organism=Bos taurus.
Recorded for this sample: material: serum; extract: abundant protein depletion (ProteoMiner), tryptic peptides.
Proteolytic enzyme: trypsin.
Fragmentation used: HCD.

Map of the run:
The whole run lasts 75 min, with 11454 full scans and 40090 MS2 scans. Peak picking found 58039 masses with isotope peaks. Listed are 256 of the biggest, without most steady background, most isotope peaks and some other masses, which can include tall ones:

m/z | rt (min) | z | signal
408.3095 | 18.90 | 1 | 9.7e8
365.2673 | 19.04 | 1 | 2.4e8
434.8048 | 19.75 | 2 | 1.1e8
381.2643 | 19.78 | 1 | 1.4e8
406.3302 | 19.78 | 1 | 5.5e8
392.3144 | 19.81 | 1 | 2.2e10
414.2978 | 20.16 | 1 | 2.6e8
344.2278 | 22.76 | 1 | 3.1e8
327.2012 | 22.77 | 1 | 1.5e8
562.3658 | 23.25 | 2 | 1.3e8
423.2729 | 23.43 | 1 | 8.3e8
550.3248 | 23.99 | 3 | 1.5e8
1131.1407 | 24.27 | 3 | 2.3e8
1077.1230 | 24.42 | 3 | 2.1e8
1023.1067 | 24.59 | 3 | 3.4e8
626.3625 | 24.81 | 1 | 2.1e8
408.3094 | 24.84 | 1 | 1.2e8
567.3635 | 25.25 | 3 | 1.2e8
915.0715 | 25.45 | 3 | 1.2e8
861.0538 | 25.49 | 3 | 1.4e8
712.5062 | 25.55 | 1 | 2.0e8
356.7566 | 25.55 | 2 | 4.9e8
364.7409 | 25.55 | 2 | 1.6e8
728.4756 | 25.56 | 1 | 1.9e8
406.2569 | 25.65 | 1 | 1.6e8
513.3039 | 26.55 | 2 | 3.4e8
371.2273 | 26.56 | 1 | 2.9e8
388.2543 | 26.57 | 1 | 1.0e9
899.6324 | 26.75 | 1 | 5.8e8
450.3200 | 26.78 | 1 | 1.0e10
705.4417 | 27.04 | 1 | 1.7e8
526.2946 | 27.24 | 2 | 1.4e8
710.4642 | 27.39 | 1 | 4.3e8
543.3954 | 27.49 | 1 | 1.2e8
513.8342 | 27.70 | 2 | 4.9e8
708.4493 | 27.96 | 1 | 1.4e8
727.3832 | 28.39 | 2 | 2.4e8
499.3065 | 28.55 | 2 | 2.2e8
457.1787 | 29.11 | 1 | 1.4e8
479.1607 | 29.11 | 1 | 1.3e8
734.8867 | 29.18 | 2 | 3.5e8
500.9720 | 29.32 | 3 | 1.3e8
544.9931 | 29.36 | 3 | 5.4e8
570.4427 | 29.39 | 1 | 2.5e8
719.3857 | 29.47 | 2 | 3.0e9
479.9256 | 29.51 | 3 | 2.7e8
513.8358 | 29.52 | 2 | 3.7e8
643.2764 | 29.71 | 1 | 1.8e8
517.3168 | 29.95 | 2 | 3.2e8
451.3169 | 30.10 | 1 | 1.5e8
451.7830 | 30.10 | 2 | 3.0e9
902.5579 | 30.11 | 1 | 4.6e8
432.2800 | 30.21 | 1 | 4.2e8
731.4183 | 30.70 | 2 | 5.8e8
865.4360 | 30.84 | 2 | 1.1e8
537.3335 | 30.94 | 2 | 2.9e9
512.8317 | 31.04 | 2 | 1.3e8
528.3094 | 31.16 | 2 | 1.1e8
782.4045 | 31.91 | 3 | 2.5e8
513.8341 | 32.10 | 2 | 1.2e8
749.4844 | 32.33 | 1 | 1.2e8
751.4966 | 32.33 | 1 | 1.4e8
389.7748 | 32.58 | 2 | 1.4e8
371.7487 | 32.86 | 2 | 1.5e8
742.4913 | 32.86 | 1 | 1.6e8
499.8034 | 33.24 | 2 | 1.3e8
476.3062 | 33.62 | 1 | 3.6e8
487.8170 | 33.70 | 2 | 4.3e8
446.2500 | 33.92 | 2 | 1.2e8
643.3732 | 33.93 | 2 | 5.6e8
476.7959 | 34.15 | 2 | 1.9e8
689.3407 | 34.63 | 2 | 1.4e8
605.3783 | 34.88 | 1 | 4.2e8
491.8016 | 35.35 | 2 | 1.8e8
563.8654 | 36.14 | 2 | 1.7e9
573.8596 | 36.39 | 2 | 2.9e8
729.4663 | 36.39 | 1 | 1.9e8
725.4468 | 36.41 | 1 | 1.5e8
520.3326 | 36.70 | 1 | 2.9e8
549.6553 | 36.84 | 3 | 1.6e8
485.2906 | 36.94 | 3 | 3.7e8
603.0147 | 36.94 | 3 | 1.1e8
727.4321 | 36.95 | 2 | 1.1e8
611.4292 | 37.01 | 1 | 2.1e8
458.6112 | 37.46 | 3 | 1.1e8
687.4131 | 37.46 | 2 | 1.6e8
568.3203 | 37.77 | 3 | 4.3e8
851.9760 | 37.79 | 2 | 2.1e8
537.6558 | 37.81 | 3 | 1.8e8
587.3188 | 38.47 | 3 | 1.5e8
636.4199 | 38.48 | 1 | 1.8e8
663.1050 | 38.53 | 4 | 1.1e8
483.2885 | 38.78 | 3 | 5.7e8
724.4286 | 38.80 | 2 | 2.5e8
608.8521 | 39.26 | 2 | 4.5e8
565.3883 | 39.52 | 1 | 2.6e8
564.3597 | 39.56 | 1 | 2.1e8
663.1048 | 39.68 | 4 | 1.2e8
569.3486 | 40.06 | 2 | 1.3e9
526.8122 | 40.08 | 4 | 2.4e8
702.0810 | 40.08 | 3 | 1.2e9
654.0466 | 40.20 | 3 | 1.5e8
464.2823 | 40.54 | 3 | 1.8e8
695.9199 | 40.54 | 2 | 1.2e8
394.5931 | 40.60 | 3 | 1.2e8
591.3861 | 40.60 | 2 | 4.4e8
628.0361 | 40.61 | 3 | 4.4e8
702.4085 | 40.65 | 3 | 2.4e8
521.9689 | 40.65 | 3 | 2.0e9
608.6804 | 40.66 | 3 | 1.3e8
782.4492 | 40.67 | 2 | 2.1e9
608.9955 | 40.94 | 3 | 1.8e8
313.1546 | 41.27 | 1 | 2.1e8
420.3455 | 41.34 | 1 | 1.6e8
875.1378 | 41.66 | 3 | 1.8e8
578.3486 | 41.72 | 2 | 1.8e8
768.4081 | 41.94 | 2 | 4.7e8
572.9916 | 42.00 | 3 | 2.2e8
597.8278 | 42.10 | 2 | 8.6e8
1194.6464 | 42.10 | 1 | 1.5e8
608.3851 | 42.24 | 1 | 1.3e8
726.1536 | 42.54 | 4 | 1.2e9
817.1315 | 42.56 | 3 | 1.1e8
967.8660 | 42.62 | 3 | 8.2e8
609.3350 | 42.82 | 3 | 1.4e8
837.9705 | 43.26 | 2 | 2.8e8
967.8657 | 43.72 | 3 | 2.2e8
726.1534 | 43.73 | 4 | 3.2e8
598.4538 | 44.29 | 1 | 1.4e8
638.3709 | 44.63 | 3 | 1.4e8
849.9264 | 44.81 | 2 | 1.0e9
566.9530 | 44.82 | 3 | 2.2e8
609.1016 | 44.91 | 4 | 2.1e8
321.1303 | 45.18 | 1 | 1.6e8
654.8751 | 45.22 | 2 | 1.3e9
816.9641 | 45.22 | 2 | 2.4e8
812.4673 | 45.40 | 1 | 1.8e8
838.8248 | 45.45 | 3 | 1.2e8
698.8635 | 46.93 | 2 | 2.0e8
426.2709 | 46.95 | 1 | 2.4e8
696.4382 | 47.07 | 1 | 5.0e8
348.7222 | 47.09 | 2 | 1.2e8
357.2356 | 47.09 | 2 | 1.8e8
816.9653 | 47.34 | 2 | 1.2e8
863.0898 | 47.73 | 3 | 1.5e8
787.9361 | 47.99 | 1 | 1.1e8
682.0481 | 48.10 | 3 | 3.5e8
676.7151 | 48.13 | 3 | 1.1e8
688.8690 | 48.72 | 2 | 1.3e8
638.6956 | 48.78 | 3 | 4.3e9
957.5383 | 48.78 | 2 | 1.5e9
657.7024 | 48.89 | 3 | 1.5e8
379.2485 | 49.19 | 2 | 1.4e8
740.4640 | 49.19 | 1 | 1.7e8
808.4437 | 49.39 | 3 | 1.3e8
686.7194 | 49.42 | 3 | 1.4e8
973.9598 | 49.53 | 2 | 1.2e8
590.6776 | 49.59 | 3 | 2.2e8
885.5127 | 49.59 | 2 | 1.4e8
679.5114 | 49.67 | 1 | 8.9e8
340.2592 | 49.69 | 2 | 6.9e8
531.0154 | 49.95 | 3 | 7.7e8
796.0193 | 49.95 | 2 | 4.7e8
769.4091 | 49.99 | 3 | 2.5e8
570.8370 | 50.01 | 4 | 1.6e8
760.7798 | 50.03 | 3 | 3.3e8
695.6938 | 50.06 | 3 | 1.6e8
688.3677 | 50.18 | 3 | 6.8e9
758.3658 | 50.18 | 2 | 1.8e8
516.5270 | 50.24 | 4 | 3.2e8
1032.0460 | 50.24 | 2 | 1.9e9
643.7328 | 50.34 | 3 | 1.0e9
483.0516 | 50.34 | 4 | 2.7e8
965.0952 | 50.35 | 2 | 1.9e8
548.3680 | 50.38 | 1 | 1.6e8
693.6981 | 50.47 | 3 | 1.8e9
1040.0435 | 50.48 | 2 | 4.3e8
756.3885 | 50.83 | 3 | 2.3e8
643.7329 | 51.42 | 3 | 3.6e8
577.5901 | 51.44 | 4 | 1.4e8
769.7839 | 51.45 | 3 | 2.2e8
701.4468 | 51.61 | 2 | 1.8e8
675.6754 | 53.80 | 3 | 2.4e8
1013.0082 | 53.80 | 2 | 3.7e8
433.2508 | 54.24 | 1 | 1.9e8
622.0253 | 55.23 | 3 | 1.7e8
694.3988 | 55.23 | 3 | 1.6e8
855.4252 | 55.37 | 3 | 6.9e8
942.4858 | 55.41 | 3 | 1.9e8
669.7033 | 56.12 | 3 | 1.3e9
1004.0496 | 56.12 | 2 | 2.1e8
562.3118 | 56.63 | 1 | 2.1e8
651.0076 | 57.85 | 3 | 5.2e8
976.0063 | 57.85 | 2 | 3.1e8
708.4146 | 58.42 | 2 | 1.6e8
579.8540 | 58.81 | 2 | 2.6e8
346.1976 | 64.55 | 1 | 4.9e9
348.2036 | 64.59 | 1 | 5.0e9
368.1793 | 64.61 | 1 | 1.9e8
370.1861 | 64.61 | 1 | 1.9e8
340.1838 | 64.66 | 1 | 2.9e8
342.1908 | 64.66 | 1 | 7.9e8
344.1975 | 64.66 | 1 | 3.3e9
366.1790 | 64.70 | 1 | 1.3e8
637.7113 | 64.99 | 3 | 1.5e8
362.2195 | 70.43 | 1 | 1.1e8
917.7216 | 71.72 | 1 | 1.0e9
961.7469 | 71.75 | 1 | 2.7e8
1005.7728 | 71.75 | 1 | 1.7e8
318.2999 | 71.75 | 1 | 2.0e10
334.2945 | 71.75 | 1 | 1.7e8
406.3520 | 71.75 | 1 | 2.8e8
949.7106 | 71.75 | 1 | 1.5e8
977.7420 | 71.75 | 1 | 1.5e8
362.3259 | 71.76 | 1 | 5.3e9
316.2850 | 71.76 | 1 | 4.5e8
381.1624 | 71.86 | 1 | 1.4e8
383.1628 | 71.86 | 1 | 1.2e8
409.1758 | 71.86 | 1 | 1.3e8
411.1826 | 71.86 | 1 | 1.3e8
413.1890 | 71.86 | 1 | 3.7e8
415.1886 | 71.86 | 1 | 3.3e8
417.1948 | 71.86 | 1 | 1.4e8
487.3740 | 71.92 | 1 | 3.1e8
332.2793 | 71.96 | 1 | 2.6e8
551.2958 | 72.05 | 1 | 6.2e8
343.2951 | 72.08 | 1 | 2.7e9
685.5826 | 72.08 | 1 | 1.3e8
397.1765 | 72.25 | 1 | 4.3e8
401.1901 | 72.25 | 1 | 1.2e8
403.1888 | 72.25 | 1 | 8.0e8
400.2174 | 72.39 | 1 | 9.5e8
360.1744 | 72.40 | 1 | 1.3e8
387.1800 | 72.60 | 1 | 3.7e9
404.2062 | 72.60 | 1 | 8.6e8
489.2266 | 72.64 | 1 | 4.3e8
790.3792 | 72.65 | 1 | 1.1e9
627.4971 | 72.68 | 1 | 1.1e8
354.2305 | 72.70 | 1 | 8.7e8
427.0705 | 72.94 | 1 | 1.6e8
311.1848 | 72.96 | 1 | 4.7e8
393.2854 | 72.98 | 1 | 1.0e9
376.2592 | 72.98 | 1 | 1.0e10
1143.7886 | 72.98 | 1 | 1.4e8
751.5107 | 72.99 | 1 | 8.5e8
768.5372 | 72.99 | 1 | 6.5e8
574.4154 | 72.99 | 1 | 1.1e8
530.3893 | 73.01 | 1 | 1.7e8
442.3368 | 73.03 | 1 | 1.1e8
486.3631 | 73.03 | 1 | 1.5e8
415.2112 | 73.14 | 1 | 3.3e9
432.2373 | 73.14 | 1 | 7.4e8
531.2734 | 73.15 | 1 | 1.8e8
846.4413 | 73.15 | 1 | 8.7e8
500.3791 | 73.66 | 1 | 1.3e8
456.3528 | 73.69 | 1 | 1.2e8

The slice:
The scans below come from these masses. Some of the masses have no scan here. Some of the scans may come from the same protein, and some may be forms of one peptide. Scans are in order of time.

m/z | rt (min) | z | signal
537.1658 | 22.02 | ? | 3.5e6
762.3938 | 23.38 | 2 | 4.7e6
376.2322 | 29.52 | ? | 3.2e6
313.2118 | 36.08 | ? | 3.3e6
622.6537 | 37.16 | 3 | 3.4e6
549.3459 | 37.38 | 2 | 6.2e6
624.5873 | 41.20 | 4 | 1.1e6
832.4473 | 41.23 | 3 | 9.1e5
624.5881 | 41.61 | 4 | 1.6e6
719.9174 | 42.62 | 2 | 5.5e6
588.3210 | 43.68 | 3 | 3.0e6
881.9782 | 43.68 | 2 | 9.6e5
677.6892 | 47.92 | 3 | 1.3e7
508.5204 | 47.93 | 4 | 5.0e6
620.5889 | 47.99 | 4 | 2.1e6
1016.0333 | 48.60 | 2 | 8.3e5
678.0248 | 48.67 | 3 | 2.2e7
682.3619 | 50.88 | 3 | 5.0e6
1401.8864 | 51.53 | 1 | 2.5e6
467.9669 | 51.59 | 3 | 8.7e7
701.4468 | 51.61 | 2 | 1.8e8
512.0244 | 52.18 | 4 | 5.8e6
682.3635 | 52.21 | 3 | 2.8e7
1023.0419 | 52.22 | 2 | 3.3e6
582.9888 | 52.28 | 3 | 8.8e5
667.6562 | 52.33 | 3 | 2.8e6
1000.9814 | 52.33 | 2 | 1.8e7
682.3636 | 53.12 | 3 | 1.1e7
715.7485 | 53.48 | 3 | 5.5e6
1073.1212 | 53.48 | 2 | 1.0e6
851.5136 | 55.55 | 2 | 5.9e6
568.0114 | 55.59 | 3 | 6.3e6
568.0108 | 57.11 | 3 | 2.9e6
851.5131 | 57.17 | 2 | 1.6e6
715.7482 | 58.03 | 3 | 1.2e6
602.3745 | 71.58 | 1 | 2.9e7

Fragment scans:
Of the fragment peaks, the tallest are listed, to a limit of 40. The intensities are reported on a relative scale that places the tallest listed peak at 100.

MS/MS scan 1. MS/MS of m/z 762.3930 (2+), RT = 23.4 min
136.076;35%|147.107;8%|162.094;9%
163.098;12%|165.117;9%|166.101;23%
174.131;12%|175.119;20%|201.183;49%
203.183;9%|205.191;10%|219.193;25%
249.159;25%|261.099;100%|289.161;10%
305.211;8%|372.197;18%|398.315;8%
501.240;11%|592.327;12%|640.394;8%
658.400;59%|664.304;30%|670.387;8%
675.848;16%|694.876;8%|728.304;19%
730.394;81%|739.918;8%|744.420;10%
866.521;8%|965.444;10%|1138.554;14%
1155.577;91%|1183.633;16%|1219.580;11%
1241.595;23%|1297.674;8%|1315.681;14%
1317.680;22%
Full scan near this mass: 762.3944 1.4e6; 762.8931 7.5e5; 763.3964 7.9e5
Call: YISK(+304.21)YEM(+15.99)NR
Probability: 55%
Matched peaks: imm(Y) at 136.076, y1 at 175.119, a2 at 249.159, y2 at 289.161, intact tag at 305.211, y3-CH4SO at 372.197, y4-CH4SO at 501.240, y5-CH4SO at 664.304, y5 at 728.304, precursor-CH4SO^2 at 730.394, y7-CH4SO at 1183.633

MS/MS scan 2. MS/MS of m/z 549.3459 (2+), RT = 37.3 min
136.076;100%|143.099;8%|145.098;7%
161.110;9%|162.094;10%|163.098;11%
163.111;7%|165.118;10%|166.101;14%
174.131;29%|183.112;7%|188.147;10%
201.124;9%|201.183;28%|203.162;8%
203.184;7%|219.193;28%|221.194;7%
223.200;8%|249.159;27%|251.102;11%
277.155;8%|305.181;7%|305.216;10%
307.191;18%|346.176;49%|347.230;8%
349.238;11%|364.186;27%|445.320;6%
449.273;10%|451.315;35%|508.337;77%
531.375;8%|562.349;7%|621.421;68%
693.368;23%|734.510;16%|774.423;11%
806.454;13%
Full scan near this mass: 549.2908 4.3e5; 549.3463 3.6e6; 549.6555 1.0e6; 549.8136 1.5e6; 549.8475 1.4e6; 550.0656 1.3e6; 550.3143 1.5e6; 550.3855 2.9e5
Call: ISYIIGK(+304.21)
Probability: 98%
Matched peaks: imm(Y) at 136.076, b2-H2O at 183.112, b2 at 201.124, internal-YI-CO at 249.159, internal-SY at 251.102, internal-YI at 277.155, b3-H2O at 346.176, b3 at 364.186, y1 at 451.315, y2 at 508.337, y3 at 621.421, y4 at 734.510

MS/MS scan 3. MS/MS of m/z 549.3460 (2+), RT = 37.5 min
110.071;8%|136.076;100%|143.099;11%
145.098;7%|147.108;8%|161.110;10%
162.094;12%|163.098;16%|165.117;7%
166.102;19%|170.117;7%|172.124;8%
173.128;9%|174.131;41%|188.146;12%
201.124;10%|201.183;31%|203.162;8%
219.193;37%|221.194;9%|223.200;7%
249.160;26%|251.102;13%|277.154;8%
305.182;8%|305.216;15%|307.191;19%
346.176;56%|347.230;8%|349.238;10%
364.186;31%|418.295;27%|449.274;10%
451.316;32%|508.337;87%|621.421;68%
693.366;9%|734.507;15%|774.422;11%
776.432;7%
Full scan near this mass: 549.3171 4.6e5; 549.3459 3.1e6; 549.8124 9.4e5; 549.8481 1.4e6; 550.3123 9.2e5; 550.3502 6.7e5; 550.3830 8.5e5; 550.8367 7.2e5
Same precursor as scan 2 and at about the same time. Shared peaks include scan 2's b2, b3, y1, y2, y3 and y4.
Call: ISYIIGK(+304.21)
Probability: 98%
Matched peaks: imm(Y) at 136.076, a2 at 173.128, b2 at 201.124, internal-YI-CO at 249.160, internal-SY at 251.102, internal-YI at 277.154, b3-H2O at 346.176, b3 at 364.186, y1 at 451.316, y2 at 508.337, y3 at 621.421, y4 at 734.507

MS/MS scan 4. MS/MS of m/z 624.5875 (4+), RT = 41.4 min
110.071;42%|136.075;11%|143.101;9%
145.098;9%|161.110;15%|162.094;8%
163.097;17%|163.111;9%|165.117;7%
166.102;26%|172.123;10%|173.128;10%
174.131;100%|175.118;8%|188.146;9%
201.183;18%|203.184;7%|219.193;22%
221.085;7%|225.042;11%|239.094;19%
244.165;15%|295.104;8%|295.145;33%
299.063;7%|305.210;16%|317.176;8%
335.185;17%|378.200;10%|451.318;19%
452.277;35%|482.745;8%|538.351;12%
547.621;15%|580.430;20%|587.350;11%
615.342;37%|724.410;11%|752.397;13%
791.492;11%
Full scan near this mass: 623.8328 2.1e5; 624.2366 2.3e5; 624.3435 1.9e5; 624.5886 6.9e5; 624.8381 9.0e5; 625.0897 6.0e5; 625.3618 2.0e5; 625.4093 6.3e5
Call: (+304.21)-FYHPDK(+304.21)EDGM(+15.99)LSK(+304.21)
Probability: 99%
Matched peaks: imm(H) at 110.071, imm(Y) at 136.075, intact tag at 305.210, y1 at 451.318, b1 at 452.277, b5^2 at 482.745, y2 at 538.351, b8^3 at 547.621, a2 at 587.350, b2 at 615.342, a3 at 724.410, b3 at 752.397, y5-CH4SO at 791.492

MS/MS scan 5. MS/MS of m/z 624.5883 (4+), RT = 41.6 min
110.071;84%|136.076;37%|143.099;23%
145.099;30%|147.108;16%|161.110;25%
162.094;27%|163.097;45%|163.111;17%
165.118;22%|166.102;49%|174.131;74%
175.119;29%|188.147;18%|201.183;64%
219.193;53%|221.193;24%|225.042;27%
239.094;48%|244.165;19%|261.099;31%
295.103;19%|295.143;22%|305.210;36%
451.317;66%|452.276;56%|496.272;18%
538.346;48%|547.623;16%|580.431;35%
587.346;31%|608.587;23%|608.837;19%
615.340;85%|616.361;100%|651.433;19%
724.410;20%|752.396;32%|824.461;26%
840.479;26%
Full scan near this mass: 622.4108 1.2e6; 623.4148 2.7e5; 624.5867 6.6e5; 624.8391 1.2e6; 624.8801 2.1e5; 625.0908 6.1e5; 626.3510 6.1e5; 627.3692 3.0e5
Same precursor as scan 4 and at about the same time. Recurring here: that scan's b1, b2, b3, b8^3, y1 and y2.
Call: (+304.21)-FYHPDK(+304.21)EDGM(+15.99)LSK(+304.21)
Probability: 98%
Matched peaks: imm(H) at 110.071, imm(Y) at 136.076, intact tag at 305.210, y1 at 451.317, b1 at 452.276, y2 at 538.346, b8^3 at 547.623, a2 at 587.346, precursor-CH4SO^4 at 608.587, precursor-CH4SO^4 iso1 at 608.837, b2 at 615.340, y3 at 651.433, a3 at 724.410, b3 at 752.396

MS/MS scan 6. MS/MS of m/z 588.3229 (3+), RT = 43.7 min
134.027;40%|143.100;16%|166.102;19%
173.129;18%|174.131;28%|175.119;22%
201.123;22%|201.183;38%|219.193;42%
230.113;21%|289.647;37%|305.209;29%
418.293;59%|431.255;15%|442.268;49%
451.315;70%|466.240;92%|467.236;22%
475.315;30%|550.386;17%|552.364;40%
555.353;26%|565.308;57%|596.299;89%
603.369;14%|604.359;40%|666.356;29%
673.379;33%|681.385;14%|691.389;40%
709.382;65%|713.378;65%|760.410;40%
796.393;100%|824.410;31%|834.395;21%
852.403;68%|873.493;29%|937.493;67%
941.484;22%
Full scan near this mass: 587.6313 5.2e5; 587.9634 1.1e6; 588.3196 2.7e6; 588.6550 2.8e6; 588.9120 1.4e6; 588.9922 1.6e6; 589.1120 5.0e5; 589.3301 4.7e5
Call: [+304.2054]-GSM[+15.9949]ILDIC[+58.0055]TK[+304.2054]
Probability: 90%
Matched peaks: intact tag at 305.209, b2-H2O at 431.255, y1 at 451.315, y2 at 552.364, b3 at 596.299, a4 at 681.385, b4 at 709.382, y3 at 713.378, b6-CH4SO at 873.493, b6 at 937.493, y5 at 941.484

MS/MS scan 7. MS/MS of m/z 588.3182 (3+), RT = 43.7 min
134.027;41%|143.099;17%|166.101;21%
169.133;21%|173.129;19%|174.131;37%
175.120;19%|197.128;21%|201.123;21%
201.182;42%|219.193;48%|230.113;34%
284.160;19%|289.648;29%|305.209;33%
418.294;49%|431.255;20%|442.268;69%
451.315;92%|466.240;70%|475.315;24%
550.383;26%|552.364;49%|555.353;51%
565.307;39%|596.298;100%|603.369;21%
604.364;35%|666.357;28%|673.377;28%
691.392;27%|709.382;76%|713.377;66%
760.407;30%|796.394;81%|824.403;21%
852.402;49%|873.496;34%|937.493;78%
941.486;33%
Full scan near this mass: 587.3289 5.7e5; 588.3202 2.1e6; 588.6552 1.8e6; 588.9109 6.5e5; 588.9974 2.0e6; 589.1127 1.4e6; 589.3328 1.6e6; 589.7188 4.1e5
Same precursor as scan 6 and at about the same time. Recurring here: that scan's b3, b4, b6, y1, y2, y3 and y5.
Call: [+304.2054]-GSM[+15.9949]ILDIC[+58.0055]TK[+304.2054]
Probability: 90%
Matched peaks: intact tag at 305.209, b2-H2O at 431.255, y1 at 451.315, y2 at 552.364, b3 at 596.298, b4 at 709.382, y3 at 713.377, b6-CH4SO at 873.496, b6 at 937.493, y5 at 941.486

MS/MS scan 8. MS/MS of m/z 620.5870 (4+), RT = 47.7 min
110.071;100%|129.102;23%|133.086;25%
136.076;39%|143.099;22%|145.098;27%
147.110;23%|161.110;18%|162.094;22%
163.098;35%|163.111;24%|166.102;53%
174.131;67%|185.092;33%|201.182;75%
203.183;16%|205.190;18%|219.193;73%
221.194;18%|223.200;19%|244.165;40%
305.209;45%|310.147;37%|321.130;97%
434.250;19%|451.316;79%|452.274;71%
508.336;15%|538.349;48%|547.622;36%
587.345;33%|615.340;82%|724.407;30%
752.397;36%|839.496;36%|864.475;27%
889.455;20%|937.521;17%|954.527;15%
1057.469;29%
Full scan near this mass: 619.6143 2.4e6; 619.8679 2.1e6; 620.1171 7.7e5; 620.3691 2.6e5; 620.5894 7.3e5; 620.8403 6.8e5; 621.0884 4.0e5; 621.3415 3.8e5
Compared with scan 4, this peptide measures about 16.00 Da lighter. Shared peaks include that scan's b1, b2, b3, b8^3, y1 and y2.
Call: (+304.21)-FYHPDK(+304.21)EDGMLSK(+304.21)
Probability: 99%
Matched peaks: imm(H) at 110.071, imm(Y) at 136.076, intact tag at 305.209, y1 at 451.316, b1 at 452.274, y2 at 538.349, b8^3 at 547.622, a2 at 587.345, b2 at 615.340, a3 at 724.407, b3 at 752.397, y5 at 839.496, y10^2 at 864.475, internal-PDK(+304.21)ED at 889.455, y6 at 954.527

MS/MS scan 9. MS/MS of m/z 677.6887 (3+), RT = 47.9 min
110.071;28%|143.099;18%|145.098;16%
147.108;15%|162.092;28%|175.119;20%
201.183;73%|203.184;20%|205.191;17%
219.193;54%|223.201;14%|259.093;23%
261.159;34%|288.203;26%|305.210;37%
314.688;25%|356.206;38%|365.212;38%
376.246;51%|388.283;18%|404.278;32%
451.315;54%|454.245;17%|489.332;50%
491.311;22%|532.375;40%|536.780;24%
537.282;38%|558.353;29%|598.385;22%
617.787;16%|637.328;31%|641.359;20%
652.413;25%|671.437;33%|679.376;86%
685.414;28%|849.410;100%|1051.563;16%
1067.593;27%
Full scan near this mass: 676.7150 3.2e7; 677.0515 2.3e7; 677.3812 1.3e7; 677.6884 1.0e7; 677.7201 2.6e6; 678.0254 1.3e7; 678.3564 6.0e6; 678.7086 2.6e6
Call: [+304.2054]-VSHTVEDC[+58.0055]LSFK[+304.2054]
Probability: 90%
Matched peaks: imm(H) at 110.071, intact tag at 305.210, b3^2 at 314.688, b4-H2O^2 at 356.206, b4^2 at 365.212, b1 at 404.278, y1 at 451.315, b2 at 491.311, b7^2 at 536.780, y2 at 598.385, y3 at 685.414

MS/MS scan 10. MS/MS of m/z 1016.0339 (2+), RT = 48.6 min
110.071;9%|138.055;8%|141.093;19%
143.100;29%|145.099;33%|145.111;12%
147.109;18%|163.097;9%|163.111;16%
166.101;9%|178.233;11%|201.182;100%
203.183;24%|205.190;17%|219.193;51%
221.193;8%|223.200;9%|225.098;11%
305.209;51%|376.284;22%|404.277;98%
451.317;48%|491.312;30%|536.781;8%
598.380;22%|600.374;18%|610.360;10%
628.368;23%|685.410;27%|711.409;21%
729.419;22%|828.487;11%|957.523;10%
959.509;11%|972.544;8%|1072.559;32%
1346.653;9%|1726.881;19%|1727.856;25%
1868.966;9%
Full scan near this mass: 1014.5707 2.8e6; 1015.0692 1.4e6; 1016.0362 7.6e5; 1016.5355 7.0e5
The same neutral mass as scan 9, at another charge. The peaks in common include that scan's b1, b2, b7^2, y1, y2 and y3.
Call: [+304.2054]-VSHTVEDC[+58.0055]LSFK[+304.2054]
Probability: 90%
Matched peaks: imm(H) at 110.071, internal-SH at 225.098, a1 at 376.284, b1 at 404.277, y1 at 451.317, b2 at 491.312, b7^2 at 536.781, y2 at 598.380, a3 at 600.374, b3-H2O at 610.360, b3 at 628.368, y3 at 685.410, b4-H2O at 711.409, b4 at 729.419, b5 at 828.487, b6 at 957.523, y5 at 959.509, b7 at 1072.559, b9 at 1346.653

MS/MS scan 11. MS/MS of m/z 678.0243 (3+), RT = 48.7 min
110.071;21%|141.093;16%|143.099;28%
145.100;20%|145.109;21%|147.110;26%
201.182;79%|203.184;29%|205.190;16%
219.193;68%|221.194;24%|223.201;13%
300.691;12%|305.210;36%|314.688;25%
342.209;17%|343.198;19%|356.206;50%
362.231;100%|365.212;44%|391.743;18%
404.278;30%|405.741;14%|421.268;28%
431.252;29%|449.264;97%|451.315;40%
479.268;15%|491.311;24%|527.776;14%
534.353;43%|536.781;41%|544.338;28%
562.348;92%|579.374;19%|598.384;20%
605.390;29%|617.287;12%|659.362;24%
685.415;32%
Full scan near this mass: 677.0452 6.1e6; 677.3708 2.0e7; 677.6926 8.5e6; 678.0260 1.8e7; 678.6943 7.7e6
Call: [+304.2054]-VSHTVEDC[+58.0055]LSFK[+304.2054] at M+1
Probability: 90%
Matched peaks: imm(H) at 110.071, intact tag at 305.210, b3^2 at 314.688, b4-H2O^2 at 356.206, b4^2 at 365.212, b1 at 404.278, b5-H2O^2 at 405.741, y1 at 451.315, b6^2 at 479.268, b2 at 491.311, b7-H2O^2 at 527.776, b7^2 at 536.781, y2 at 598.384, b8^2 at 617.287, y3 at 685.415

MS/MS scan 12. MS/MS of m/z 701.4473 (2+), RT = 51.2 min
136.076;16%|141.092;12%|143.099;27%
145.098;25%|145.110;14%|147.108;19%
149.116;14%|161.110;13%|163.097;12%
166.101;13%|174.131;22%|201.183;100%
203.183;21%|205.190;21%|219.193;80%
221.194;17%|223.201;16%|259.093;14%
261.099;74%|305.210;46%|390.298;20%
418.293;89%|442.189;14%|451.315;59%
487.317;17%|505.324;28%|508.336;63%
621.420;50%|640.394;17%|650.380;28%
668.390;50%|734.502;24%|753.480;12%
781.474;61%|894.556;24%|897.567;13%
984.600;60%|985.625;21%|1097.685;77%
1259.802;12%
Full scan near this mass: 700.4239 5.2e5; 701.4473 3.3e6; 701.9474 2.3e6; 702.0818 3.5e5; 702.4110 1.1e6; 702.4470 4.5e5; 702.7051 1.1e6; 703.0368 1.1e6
Compared with scan 3, this peptide measures about 304.20 Da heavier. Recurring here: that scan's y1, y2, y3 and y4. Moved by the same mass: scan 3's b2 to 505.324, b3 to 668.390.
Call: (+304.21)-ISYIIGK(+304.21)
Probability: 90%
Matched peaks: imm(Y) at 136.076, intact tag at 305.210, a1 at 390.298, b1 at 418.293, y1 at 451.315, b2-H2O at 487.317, b2 at 505.324, y2 at 508.336, y3 at 621.420, a3 at 640.394, b3-H2O at 650.380, b3 at 668.390, y4 at 734.502, a4 at 753.480, b4 at 781.474, b5 at 894.556, y5 at 897.567, y6 at 984.600

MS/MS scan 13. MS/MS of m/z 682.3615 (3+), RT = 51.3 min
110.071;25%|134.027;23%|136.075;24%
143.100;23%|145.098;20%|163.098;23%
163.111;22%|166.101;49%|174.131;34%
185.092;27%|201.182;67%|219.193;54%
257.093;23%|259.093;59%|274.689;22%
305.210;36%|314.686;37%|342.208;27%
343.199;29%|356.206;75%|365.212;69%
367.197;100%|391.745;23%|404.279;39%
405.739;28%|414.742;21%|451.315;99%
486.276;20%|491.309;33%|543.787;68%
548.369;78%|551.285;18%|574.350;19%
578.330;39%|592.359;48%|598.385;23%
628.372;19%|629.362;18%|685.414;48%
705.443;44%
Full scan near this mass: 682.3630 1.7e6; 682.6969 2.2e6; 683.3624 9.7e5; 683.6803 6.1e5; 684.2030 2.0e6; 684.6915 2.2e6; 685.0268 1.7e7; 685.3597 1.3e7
Call: [+304.2054]-VSHTVE[+14.0157]DC[+58.0055]LSFK[+304.2054]
Probability: 35%
Matched peaks: imm(H) at 110.071, intact tag at 305.210, b3^2 at 314.686, b4-H2O^2 at 356.206, b4^2 at 365.212, b1 at 404.279, b5-H2O^2 at 405.739, b5^2 at 414.742, y1 at 451.315, b6^2 at 486.276, b2 at 491.309, b7^2 at 543.787, y2 at 598.385, b3 at 628.372, y3 at 685.414

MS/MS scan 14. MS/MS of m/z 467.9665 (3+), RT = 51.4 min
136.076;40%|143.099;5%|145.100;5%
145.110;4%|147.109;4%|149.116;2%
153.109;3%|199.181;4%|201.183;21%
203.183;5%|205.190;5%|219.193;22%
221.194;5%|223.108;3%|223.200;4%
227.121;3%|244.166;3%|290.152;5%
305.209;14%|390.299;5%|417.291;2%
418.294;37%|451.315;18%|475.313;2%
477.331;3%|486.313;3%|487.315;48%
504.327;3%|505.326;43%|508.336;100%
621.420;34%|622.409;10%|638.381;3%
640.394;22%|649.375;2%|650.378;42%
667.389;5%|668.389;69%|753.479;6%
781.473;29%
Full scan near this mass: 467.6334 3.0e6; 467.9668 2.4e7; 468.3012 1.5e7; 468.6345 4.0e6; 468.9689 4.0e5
The same neutral mass as scan 12, in a different charge state and at about the same time. Shared peaks include scan 12's b1, b2, b3, b4, y1, y2 and y3.
Call: (+304.21)-ISYIIGK(+304.21)
Probability: 99%
Matched peaks: imm(Y) at 136.076, intact tag at 305.209, a1 at 390.299, b1 at 418.294, y1 at 451.315, a2 at 477.331, b2-H2O at 487.315, b2 at 505.326, y2 at 508.336, y3 at 621.420, a3 at 640.394, b3-H2O at 650.378, b3 at 668.389, a4 at 753.479, b4 at 781.473

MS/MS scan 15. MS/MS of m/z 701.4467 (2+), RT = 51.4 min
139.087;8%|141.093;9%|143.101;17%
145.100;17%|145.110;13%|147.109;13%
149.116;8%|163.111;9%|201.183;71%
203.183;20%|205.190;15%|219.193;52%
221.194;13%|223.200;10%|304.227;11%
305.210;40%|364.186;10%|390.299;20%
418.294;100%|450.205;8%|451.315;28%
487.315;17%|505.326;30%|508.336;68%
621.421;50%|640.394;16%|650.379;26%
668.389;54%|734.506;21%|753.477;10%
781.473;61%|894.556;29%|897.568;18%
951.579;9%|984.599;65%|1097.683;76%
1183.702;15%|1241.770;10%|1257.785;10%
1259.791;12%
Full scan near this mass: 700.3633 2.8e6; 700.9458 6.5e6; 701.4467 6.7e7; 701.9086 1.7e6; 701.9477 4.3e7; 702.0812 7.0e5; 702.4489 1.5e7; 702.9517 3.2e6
The same neutral mass as scan 14, at another charge and at about the same time. Recurring here: that scan's b1, b2, b3, b4, y1, y2 and y3.
Call: (+304.21)-ISYIIGK(+304.21)
Probability: 90%
Matched peaks: intact tag at 305.210, internal-SYI at 364.186, a1 at 390.299, b1 at 418.294, y1 at 451.315, b2-H2O at 487.315, b2 at 505.326, y2 at 508.336, y3 at 621.421, a3 at 640.394, b3-H2O at 650.379, b3 at 668.389, y4 at 734.506, a4 at 753.477, b4 at 781.473, b5 at 894.556, y5 at 897.568, b6 at 951.579, y6 at 984.599

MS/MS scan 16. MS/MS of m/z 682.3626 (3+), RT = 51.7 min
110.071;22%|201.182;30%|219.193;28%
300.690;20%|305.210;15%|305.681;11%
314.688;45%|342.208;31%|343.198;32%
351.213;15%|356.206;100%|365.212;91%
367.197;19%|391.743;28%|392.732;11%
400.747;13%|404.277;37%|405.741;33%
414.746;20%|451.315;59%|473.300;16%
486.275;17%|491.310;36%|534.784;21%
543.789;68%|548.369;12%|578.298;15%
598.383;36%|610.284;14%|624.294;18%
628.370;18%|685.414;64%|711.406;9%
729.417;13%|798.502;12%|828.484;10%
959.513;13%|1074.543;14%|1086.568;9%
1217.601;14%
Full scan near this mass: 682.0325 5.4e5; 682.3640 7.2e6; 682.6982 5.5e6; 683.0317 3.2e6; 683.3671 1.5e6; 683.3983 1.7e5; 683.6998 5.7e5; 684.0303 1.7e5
Call: [+304.2054]-VSHTVE[+14.0157]DC[+58.0055]LSFK[+304.2054]
Probability: 40%
Matched peaks: imm(H) at 110.071, intact tag at 305.210, b3-H2O^2 at 305.681, b3^2 at 314.688, b4-H2O^2 at 356.206, b4^2 at 365.212, b1 at 404.277, b5-H2O^2 at 405.741, b5^2 at 414.746, y1 at 451.315, b2-H2O at 473.300, b6^2 at 486.275, b2 at 491.310, b7-H2O^2 at 534.784, b7^2 at 543.789, y2 at 598.383, b8^2 at 624.294, b3 at 628.370, y3 at 685.414, b4-H2O at 711.406, b4 at 729.417, y4 at 798.502, b5 at 828.484, y5 at 959.513, y6 at 1074.543, b7 at 1086.568, y7 at 1217.601

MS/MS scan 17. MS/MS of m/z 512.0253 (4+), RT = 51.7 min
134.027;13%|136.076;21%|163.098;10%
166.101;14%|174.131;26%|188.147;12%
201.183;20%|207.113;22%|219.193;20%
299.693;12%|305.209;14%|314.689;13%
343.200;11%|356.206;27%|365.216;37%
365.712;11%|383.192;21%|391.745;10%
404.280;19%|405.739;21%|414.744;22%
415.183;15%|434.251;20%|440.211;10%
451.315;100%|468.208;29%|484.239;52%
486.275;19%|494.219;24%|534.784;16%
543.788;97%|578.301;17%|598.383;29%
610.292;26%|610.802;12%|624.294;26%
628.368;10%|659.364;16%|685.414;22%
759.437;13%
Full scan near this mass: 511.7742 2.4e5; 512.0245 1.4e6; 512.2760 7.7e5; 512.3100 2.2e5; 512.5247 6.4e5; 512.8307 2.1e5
Call: [+304.2054]-VSHTVE[+14.0157]DC[+58.0055]LSFK[+304.2054]
Probability: 35%
Matched peaks: y2^2 at 299.693, intact tag at 305.209, b3^2 at 314.689, b4-H2O^2 at 356.206, b4^2 at 365.216, b1 at 404.280, b5-H2O^2 at 405.739, b5^2 at 414.744, y1 at 451.315, b6^2 at 486.275, b7-H2O^2 at 534.784, b7^2 at 543.788, y2 at 598.383, b8^2 at 624.294, b3 at 628.368, y3 at 685.414

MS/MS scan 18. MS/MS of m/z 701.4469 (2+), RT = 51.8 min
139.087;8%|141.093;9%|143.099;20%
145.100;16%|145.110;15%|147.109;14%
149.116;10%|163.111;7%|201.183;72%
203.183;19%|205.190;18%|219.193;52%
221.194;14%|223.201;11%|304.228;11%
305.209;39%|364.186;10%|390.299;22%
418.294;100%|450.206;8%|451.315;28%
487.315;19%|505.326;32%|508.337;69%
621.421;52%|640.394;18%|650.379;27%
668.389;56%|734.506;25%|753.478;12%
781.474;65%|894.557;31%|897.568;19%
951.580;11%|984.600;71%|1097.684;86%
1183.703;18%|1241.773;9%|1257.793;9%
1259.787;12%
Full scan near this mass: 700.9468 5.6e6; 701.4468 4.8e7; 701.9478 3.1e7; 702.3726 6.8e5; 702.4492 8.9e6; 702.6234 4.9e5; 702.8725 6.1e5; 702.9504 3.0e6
Same precursor as scan 15 and at about the same time. The peaks in common include that scan's b5, b6, y1, y2, y3, y4, y5 and y6.
Call: (+304.21)-ISYIIGK(+304.21)
Probability: 90%
Matched peaks: intact tag at 305.209, internal-SYI at 364.186, a1 at 390.299, b1 at 418.294, y1 at 451.315, b2-H2O at 487.315, b2 at 505.326, y2 at 508.337, y3 at 621.421, a3 at 640.394, b3-H2O at 650.379, b3 at 668.389, y4 at 734.506, a4 at 753.478, b4 at 781.474, b5 at 894.557, y5 at 897.568, b6 at 951.580, y6 at 984.600

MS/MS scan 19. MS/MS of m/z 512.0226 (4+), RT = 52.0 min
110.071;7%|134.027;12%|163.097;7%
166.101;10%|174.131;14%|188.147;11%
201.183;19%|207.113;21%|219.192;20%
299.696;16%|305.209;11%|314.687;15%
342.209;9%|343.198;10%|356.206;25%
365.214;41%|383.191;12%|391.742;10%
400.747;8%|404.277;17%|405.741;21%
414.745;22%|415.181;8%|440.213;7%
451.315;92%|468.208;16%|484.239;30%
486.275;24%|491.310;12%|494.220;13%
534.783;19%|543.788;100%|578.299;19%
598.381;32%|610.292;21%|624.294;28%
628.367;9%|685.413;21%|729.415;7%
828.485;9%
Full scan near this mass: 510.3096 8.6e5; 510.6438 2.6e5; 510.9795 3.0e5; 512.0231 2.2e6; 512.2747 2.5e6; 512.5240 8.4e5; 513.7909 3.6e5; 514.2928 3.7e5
Call: [+304.2054]-VSHTVE[+14.0157]DC[+58.0055]LSFK[+304.2054]
Probability: 35%
Matched peaks: imm(H) at 110.071, y2^2 at 299.696, intact tag at 305.209, b3^2 at 314.687, b4-H2O^2 at 356.206, b4^2 at 365.214, b1 at 404.277, b5-H2O^2 at 405.741, b5^2 at 414.745, y1 at 451.315, b6^2 at 486.275, b2 at 491.310, b7-H2O^2 at 534.783, b7^2 at 543.788, y2 at 598.381, b8^2 at 624.294, b3 at 628.367, y3 at 685.413, b4 at 729.415, b5 at 828.485

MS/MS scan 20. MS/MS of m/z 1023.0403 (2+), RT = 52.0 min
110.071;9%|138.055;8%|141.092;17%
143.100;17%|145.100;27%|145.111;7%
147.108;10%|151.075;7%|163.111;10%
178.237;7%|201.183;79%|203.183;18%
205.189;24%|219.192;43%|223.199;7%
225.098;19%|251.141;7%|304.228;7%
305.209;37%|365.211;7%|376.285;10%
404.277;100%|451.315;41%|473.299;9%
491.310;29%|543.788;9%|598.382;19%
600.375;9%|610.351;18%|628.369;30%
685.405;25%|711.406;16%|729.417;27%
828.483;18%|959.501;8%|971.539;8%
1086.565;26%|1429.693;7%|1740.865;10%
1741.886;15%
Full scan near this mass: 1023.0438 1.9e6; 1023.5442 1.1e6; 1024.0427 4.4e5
Call: [+304.2054]-VSHTVE[+14.0157]DC[+58.0055]LSFK[+304.2054]
Probability: 40%
Matched peaks: imm(H) at 110.071, internal-SH at 225.098, intact tag at 305.209, a1 at 376.285, b1 at 404.277, y1 at 451.315, b2-H2O at 473.299, b2 at 491.310, b7^2 at 543.788, y2 at 598.382, a3 at 600.375, b3-H2O at 610.351, b3 at 628.369, b4-H2O at 711.406, b4 at 729.417, b5 at 828.483, b6 at 971.539, b7 at 1086.565, b10-H2O at 1429.693

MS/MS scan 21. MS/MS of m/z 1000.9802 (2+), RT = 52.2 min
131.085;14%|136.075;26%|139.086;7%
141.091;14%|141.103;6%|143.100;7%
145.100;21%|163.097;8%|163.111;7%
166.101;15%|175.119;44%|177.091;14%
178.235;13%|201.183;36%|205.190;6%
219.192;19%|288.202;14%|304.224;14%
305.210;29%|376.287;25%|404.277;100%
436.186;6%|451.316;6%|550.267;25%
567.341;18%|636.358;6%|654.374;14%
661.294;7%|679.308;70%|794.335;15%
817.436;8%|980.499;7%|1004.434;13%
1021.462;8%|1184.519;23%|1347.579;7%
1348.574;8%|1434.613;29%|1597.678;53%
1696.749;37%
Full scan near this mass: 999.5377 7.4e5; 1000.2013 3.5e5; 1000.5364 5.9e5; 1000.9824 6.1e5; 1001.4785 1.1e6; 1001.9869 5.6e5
Call: [+304.2054]-VYSYYNLDETC[+58.0055]IR
Probability: 90%
Matched peaks: imm(Y) at 136.075, y1 at 175.119, y2 at 288.202, intact tag at 305.210, a1 at 376.287, b1 at 404.277, y4 at 550.267, b2 at 567.341, b3-H2O at 636.358, b3 at 654.374, y5-H2O at 661.294, y5 at 679.308, y6 at 794.335, b4 at 817.436, b5 at 980.499, y8-NH3 at 1004.434, y8 at 1021.462, y9 at 1184.519, y10 at 1347.579, y10 iso1 at 1348.574, y11 at 1434.613, y12 at 1597.678

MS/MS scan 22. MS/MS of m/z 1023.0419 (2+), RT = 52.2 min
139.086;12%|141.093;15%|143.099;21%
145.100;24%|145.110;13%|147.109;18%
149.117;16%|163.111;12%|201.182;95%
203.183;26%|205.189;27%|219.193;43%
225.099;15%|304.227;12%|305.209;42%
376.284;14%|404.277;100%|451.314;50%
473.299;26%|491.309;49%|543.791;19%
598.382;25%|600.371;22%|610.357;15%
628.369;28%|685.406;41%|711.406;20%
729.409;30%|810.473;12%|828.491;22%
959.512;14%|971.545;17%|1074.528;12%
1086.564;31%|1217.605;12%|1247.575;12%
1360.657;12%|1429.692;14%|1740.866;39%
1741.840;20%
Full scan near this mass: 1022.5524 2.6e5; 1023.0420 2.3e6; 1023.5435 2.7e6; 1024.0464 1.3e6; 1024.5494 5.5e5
Call: [+304.2054]-VSHTVE[+14.0157]DC[+58.0055]LSFK[+304.2054]
Probability: 40%
Matched peaks: intact tag at 305.209, a1 at 376.284, b1 at 404.277, y1 at 451.314, b2-H2O at 473.299, b2 at 491.309, b7^2 at 543.791, y2 at 598.382, a3 at 600.371, b3-H2O at 610.357, b3 at 628.369, y3 at 685.406, b4-H2O at 711.406, b4 at 729.409, b5-H2O at 810.473, b5 at 828.491, y5 at 959.512, b6 at 971.545, y6 at 1074.528, b7 at 1086.564, y7 at 1217.605, b8 at 1247.575, b9 at 1360.657, b10-H2O at 1429.692

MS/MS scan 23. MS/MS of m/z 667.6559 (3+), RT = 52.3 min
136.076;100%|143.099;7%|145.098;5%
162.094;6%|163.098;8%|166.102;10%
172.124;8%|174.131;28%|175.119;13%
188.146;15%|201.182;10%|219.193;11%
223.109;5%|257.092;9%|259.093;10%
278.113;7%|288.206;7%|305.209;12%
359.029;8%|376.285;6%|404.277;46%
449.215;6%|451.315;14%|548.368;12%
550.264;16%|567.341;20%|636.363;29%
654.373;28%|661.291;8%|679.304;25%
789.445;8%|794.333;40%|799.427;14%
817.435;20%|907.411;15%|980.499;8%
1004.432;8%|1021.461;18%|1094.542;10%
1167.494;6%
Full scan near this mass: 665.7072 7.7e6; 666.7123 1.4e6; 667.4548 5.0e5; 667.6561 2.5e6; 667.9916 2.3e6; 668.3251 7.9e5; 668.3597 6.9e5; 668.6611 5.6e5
Same neutral mass as scan 21, at another charge and at about the same time. Recurring here: that scan's b3, b4, b5, y1, y4, y5, y6 and y8.
Call: [+304.2054]-VYSYYNLDETC[+58.0055]IR
Probability: 90%
Matched peaks: imm(Y) at 136.076, y1 at 175.119, internal-YN at 278.113, intact tag at 305.209, a1 at 376.285, b1 at 404.277, y3 at 449.215, y4 at 550.264, b2 at 567.341, b3-H2O at 636.363, b3 at 654.373, y5-H2O at 661.291, y5 at 679.304, a4 at 789.445, y6 at 794.333, b4-H2O at 799.427, b4 at 817.435, y7 at 907.411, b5 at 980.499, y8-NH3 at 1004.432, y8 at 1021.461, b6 at 1094.542, y9-NH3 at 1167.494

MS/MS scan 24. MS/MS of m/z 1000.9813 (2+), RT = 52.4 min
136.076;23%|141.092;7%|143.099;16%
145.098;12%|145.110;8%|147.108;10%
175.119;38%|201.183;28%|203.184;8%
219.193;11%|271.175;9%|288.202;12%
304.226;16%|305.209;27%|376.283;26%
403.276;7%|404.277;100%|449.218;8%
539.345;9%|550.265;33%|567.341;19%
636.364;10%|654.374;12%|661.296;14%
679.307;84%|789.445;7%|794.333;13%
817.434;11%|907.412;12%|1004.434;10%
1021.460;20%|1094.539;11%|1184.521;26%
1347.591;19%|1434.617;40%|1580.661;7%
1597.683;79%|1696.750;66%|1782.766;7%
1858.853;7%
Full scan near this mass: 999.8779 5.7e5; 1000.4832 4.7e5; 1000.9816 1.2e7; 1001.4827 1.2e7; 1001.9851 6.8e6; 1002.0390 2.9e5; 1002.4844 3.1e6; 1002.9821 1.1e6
The same neutral mass as scan 23, in a different charge state and at about the same time. Shared peaks include that scan's b6, y1, y3, y4, y5, y6, y7 and y8.
Call: [+304.2054]-VYSYYNLDETC[+58.0055]IR
Probability: 90%
Matched peaks: imm(Y) at 136.076, y1 at 175.119, y2-NH3 at 271.175, y2 at 288.202, intact tag at 305.209, a1 at 376.283, b1 at 404.277, y3 at 449.218, a2 at 539.345, y4 at 550.265, b2 at 567.341, b3-H2O at 636.364, b3 at 654.374, y5-H2O at 661.296, y5 at 679.307, a4 at 789.445, y6 at 794.333, b4 at 817.434, y7 at 907.412, y8-NH3 at 1004.434, y8 at 1021.460, b6 at 1094.539, y9 at 1184.521, y10 at 1347.591, y11 at 1434.617, y12-NH3 at 1580.661, y12 at 1597.683, b11-NH3 at 1696.750

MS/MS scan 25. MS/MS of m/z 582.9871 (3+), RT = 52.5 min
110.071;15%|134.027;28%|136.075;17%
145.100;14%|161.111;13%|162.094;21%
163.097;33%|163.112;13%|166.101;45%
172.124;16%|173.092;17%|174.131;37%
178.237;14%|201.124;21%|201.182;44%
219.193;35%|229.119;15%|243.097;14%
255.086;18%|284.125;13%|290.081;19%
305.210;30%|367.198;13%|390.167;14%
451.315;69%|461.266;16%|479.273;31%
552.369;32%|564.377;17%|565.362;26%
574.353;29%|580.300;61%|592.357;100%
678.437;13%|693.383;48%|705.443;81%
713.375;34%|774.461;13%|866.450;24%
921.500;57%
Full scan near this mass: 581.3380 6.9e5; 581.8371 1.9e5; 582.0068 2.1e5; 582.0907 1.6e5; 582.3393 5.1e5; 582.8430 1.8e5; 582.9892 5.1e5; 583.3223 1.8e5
Relative to scan 7, this peptide measures about 15.99 Da lighter. The peaks in common include scan 7's y1, y2 and y3. Moved by the same mass: scan 7's b3 to 580.300, b4 to 693.383, b6 to 921.500.
Call: [+304.2054]-GSMILDIC[+58.0055]TK[+304.2054]
Probability: 90%
Matched peaks: intact tag at 305.210, y1 at 451.315, y2 at 552.369, b3 at 580.300, b4 at 693.383, y3 at 713.375, b6 at 921.500

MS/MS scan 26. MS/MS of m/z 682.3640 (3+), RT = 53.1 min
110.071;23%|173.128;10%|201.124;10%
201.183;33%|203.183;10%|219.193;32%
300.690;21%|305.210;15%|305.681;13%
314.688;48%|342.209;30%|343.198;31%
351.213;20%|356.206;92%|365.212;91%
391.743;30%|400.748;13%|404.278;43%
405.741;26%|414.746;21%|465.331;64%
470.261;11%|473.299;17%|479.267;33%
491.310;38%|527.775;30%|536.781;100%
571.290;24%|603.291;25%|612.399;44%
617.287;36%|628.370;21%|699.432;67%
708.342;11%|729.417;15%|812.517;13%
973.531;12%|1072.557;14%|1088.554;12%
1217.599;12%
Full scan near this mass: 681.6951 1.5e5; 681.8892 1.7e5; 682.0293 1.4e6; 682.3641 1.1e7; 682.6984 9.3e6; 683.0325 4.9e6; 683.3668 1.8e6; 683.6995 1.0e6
Call: no reliable match

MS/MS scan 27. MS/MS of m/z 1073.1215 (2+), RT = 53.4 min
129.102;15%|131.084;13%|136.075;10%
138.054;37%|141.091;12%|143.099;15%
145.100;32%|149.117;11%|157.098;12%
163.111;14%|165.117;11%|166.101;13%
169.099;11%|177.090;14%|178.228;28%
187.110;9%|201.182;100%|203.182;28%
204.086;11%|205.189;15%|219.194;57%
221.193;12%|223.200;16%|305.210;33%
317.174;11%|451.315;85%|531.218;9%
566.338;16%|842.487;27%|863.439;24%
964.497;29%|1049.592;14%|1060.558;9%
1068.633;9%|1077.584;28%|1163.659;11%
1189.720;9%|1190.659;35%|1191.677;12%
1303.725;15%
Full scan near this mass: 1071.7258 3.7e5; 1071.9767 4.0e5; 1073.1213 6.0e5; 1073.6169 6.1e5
Call: DSNK(+304.21)NTLIIYLDK(+304.21)
Probability: 99%
Matched peaks: imm(Y) at 136.075, intact tag at 305.210, y1 at 451.315, y2 at 566.338, y4 at 842.487, b5 at 863.439, b6 at 964.497, b7-NH3 at 1060.558, y6 at 1068.633, b7 at 1077.584, b8 at 1190.659, b9 at 1303.725

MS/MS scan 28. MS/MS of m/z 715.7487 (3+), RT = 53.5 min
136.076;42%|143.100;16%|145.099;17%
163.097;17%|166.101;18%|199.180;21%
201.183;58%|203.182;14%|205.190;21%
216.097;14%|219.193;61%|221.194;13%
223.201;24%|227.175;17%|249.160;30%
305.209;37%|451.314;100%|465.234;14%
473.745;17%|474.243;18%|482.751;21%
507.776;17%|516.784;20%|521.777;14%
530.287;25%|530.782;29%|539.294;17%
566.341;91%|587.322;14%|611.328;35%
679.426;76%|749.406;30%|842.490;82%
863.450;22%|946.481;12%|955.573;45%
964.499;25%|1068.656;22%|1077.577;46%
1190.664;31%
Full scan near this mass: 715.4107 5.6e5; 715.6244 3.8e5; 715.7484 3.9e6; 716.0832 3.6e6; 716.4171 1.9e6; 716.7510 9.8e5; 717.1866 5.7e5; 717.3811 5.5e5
The same neutral mass as scan 27, at another charge and at about the same time. The peaks in common include scan 27's b5, b6, b7, b8, y1, y2, y4 and y6.
Call: DSNK(+304.21)NTLIIYLDK(+304.21)
Probability: 99%
Matched peaks: imm(Y) at 136.076, internal-LI-CO at 199.180, internal-NT at 216.097, internal-LI at 227.175, intact tag at 305.209, y1 at 451.314, b6-H2O^2 at 473.745, b6-NH3^2 at 474.243, b6^2 at 482.751, b7-H2O^2 at 530.287, b7-NH3^2 at 530.782, b7^2 at 539.294, y2 at 566.341, b8-NH3^2 at 587.322, y3 at 679.426, b4 at 749.406, y4 at 842.490, b5 at 863.450, b6-H2O at 946.481, y5 at 955.573, b6 at 964.499, y6 at 1068.656, b7 at 1077.577, b8 at 1190.664

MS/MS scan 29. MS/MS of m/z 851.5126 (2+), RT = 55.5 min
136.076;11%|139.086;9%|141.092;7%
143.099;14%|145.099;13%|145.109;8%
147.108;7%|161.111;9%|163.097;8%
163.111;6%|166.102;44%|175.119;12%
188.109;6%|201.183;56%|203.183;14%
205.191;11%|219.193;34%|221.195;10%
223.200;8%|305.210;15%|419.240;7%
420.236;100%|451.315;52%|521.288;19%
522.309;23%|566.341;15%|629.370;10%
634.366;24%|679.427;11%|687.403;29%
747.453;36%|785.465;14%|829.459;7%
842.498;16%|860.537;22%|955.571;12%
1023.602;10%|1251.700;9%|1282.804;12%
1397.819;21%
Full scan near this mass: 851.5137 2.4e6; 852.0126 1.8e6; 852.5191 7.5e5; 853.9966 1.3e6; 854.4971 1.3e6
Against scan 28, the neutral mass is about 443.21 Da lighter. Shared peaks include that scan's y1, y2, y3, y4 and y5. Shifted by that mass: scan 28's b5 to 420.236 (b1 here), b6 to 521.288 (b2 here), b7 to 634.366 (b3 here), b8 to 747.453 (b4 here).
Call: (+304.21)-N(+0.98)TLIIYLDK(+304.21)
Probability: 99%
Matched peaks: imm(Y) at 136.076, intact tag at 305.210, b1 at 420.236, y1 at 451.315, b2 at 521.288, y2 at 566.341, b3 at 634.366, y3 at 679.427, b4 at 747.453, y4 at 842.498, b5 at 860.537, y5 at 955.571, b6 at 1023.602, b8 at 1251.700, y8 at 1282.804

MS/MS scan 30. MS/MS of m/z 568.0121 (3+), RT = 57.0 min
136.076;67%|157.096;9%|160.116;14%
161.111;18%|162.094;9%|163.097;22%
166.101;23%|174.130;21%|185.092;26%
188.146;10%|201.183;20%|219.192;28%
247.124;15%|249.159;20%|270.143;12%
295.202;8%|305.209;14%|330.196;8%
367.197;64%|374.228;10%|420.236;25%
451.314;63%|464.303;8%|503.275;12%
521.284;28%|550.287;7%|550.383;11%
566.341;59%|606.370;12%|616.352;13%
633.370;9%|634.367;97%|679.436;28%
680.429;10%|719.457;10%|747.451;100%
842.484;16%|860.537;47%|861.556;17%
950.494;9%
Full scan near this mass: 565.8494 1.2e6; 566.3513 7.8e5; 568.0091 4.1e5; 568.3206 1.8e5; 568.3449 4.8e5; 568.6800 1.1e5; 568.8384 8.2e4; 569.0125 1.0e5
Same neutral mass as scan 29, at another charge. Recurring here: scan 29's b1, b2, b3, b4, b5, y1, y2 and y4.
Call: (+304.21)-N(+0.98)TLIIYLDK(+304.21)
Probability: 99%
Matched peaks: imm(Y) at 136.076, intact tag at 305.209, b1 at 420.236, y1 at 451.314, b2-H2O at 503.275, b2 at 521.284, y2 at 566.341, a3 at 606.370, b3-H2O at 616.352, b3 at 634.367, a4 at 719.457, b4 at 747.451, y4 at 842.484, b5 at 860.537

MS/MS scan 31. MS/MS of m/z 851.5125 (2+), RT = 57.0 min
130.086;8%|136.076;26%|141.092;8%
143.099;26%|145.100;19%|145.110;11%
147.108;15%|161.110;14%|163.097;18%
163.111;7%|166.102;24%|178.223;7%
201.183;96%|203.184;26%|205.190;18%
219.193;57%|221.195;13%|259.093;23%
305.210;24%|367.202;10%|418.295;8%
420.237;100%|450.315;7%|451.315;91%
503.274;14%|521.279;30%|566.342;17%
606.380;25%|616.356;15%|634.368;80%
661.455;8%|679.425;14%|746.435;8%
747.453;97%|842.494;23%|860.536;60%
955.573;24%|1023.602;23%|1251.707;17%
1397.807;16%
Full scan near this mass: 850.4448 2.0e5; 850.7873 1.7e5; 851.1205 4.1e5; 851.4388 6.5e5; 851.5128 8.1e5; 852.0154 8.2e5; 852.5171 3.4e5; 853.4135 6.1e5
The same precursor as scan 29, but 2 min later. Shared peaks include scan 29's b5, b6, b8, y1, y2, y3, y4 and y5.
Call: (+304.21)-N(+0.98)TLIIYLDK(+304.21)
Probability: 99%
Matched peaks: imm(Y) at 136.076, intact tag at 305.210, b1 at 420.237, y1 at 451.315, b2-H2O at 503.274, y2 at 566.342, a3 at 606.380, b3-H2O at 616.356, b3 at 634.368, y3 at 679.425, b4 at 747.453, y4 at 842.494, b5 at 860.536, y5 at 955.573, b6 at 1023.602, b8 at 1251.707

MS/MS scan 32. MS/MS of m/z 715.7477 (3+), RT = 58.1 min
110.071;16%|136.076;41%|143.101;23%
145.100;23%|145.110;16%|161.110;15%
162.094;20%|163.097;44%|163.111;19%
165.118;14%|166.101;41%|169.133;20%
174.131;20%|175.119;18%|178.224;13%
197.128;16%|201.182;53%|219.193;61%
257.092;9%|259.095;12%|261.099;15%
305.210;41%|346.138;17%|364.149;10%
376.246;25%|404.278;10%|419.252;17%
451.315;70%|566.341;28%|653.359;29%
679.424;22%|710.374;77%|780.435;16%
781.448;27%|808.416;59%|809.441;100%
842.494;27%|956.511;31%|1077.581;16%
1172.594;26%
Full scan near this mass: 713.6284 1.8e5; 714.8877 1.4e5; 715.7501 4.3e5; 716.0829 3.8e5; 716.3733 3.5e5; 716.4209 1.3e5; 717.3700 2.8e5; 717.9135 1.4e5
Same precursor as scan 28, but 5 min later. Shared peaks include scan 28's b7, y1, y2, y3 and y4.
Call: DSNK(+304.21)NTLIIYLDK(+304.21)
Probability: 80%
Matched peaks: imm(Y) at 136.076, intact tag at 305.210, y1 at 451.315, y2 at 566.341, y3 at 679.424, b11-H2O^2 at 781.448, y4 at 842.494, b7 at 1077.581

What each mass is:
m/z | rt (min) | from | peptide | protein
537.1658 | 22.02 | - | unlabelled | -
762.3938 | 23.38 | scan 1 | YISK(+304.21)YEM(+15.99)NR (uncertain) | C3, if the peptide is right
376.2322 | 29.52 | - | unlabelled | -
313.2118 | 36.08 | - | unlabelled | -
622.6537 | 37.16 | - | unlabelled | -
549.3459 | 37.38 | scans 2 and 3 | ISYIIGK(+304.21) | C3
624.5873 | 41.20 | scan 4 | (+304.21)-FYHPDK(+304.21)EDGM(+15.99)LSK(+304.21) | C3
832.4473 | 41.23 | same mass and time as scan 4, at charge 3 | (+304.21)-FYHPDK(+304.21)EDGM(+15.99)LSK(+304.21) | C3
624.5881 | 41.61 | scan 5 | (+304.21)-FYHPDK(+304.21)EDGM(+15.99)LSK(+304.21) | C3
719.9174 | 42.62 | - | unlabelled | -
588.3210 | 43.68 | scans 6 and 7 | [+304.2054]-GSM[+15.9949]ILDIC[+58.0055]TK[+304.2054] | C3
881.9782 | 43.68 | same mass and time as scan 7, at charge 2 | [+304.2054]-GSM[+15.9949]ILDIC[+58.0055]TK[+304.2054] | C3
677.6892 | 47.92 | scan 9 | [+304.2054]-VSHTVEDC[+58.0055]LSFK[+304.2054] | C3
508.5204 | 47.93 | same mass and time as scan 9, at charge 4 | [+304.2054]-VSHTVEDC[+58.0055]LSFK[+304.2054] | C3
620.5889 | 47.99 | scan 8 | (+304.21)-FYHPDK(+304.21)EDGMLSK(+304.21) | C3
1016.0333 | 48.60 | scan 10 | [+304.2054]-VSHTVEDC[+58.0055]LSFK[+304.2054] | C3
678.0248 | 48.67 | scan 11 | [+304.2054]-VSHTVEDC[+58.0055]LSFK[+304.2054] at M+1 | C3
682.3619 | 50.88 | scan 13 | [+304.2054]-VSHTVE[+14.0157]DC[+58.0055]LSFK[+304.2054] (only a guess) | C3, if the peptide is right
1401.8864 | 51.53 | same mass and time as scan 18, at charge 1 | (+304.21)-ISYIIGK(+304.21) | C3
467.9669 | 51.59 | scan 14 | (+304.21)-ISYIIGK(+304.21) | C3
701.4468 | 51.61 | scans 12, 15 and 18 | (+304.21)-ISYIIGK(+304.21) | C3
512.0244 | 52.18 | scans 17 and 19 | [+304.2054]-VSHTVE[+14.0157]DC[+58.0055]LSFK[+304.2054] (only a guess) | C3, if the peptide is right
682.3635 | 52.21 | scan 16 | [+304.2054]-VSHTVE[+14.0157]DC[+58.0055]LSFK[+304.2054] (only a guess) | C3, if the peptide is right
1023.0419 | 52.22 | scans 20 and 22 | [+304.2054]-VSHTVE[+14.0157]DC[+58.0055]LSFK[+304.2054] (only a guess) | C3, if the peptide is right
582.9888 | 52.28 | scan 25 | [+304.2054]-GSMILDIC[+58.0055]TK[+304.2054] | C3
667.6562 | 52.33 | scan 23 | [+304.2054]-VYSYYNLDETC[+58.0055]IR | C3
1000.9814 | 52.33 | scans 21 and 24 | [+304.2054]-VYSYYNLDETC[+58.0055]IR | C3
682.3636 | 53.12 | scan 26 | unlabelled | -
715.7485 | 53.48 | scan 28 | DSNK(+304.21)NTLIIYLDK(+304.21) | C3
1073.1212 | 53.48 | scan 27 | DSNK(+304.21)NTLIIYLDK(+304.21) | C3
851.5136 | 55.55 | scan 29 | (+304.21)-N(+0.98)TLIIYLDK(+304.21) | C3
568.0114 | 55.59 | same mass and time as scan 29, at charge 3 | (+304.21)-N(+0.98)TLIIYLDK(+304.21) | C3
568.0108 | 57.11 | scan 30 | (+304.21)-N(+0.98)TLIIYLDK(+304.21) | C3
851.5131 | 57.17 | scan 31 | (+304.21)-N(+0.98)TLIIYLDK(+304.21) | C3
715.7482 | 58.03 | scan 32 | DSNK(+304.21)NTLIIYLDK(+304.21) (uncertain) | C3, if the peptide is right
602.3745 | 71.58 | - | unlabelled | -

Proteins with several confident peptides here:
- Scans 2, 3, 4, 5, 6, 7, 8, 9, 10, 11, 12, 14, 15, 18, 21, 23, 24, 25, 27, 28, 29, 30 and 31: 7 peptides of Complement C3 (C3, Q2UVX4, Bos taurus). These scans cover residues 1381-1390, 1436-1460, 1477-1502 and 1616-1622 of its 1661 residues. Scans 1, 13, 16, 17, 19, 20, 22 and 32 may belong here too.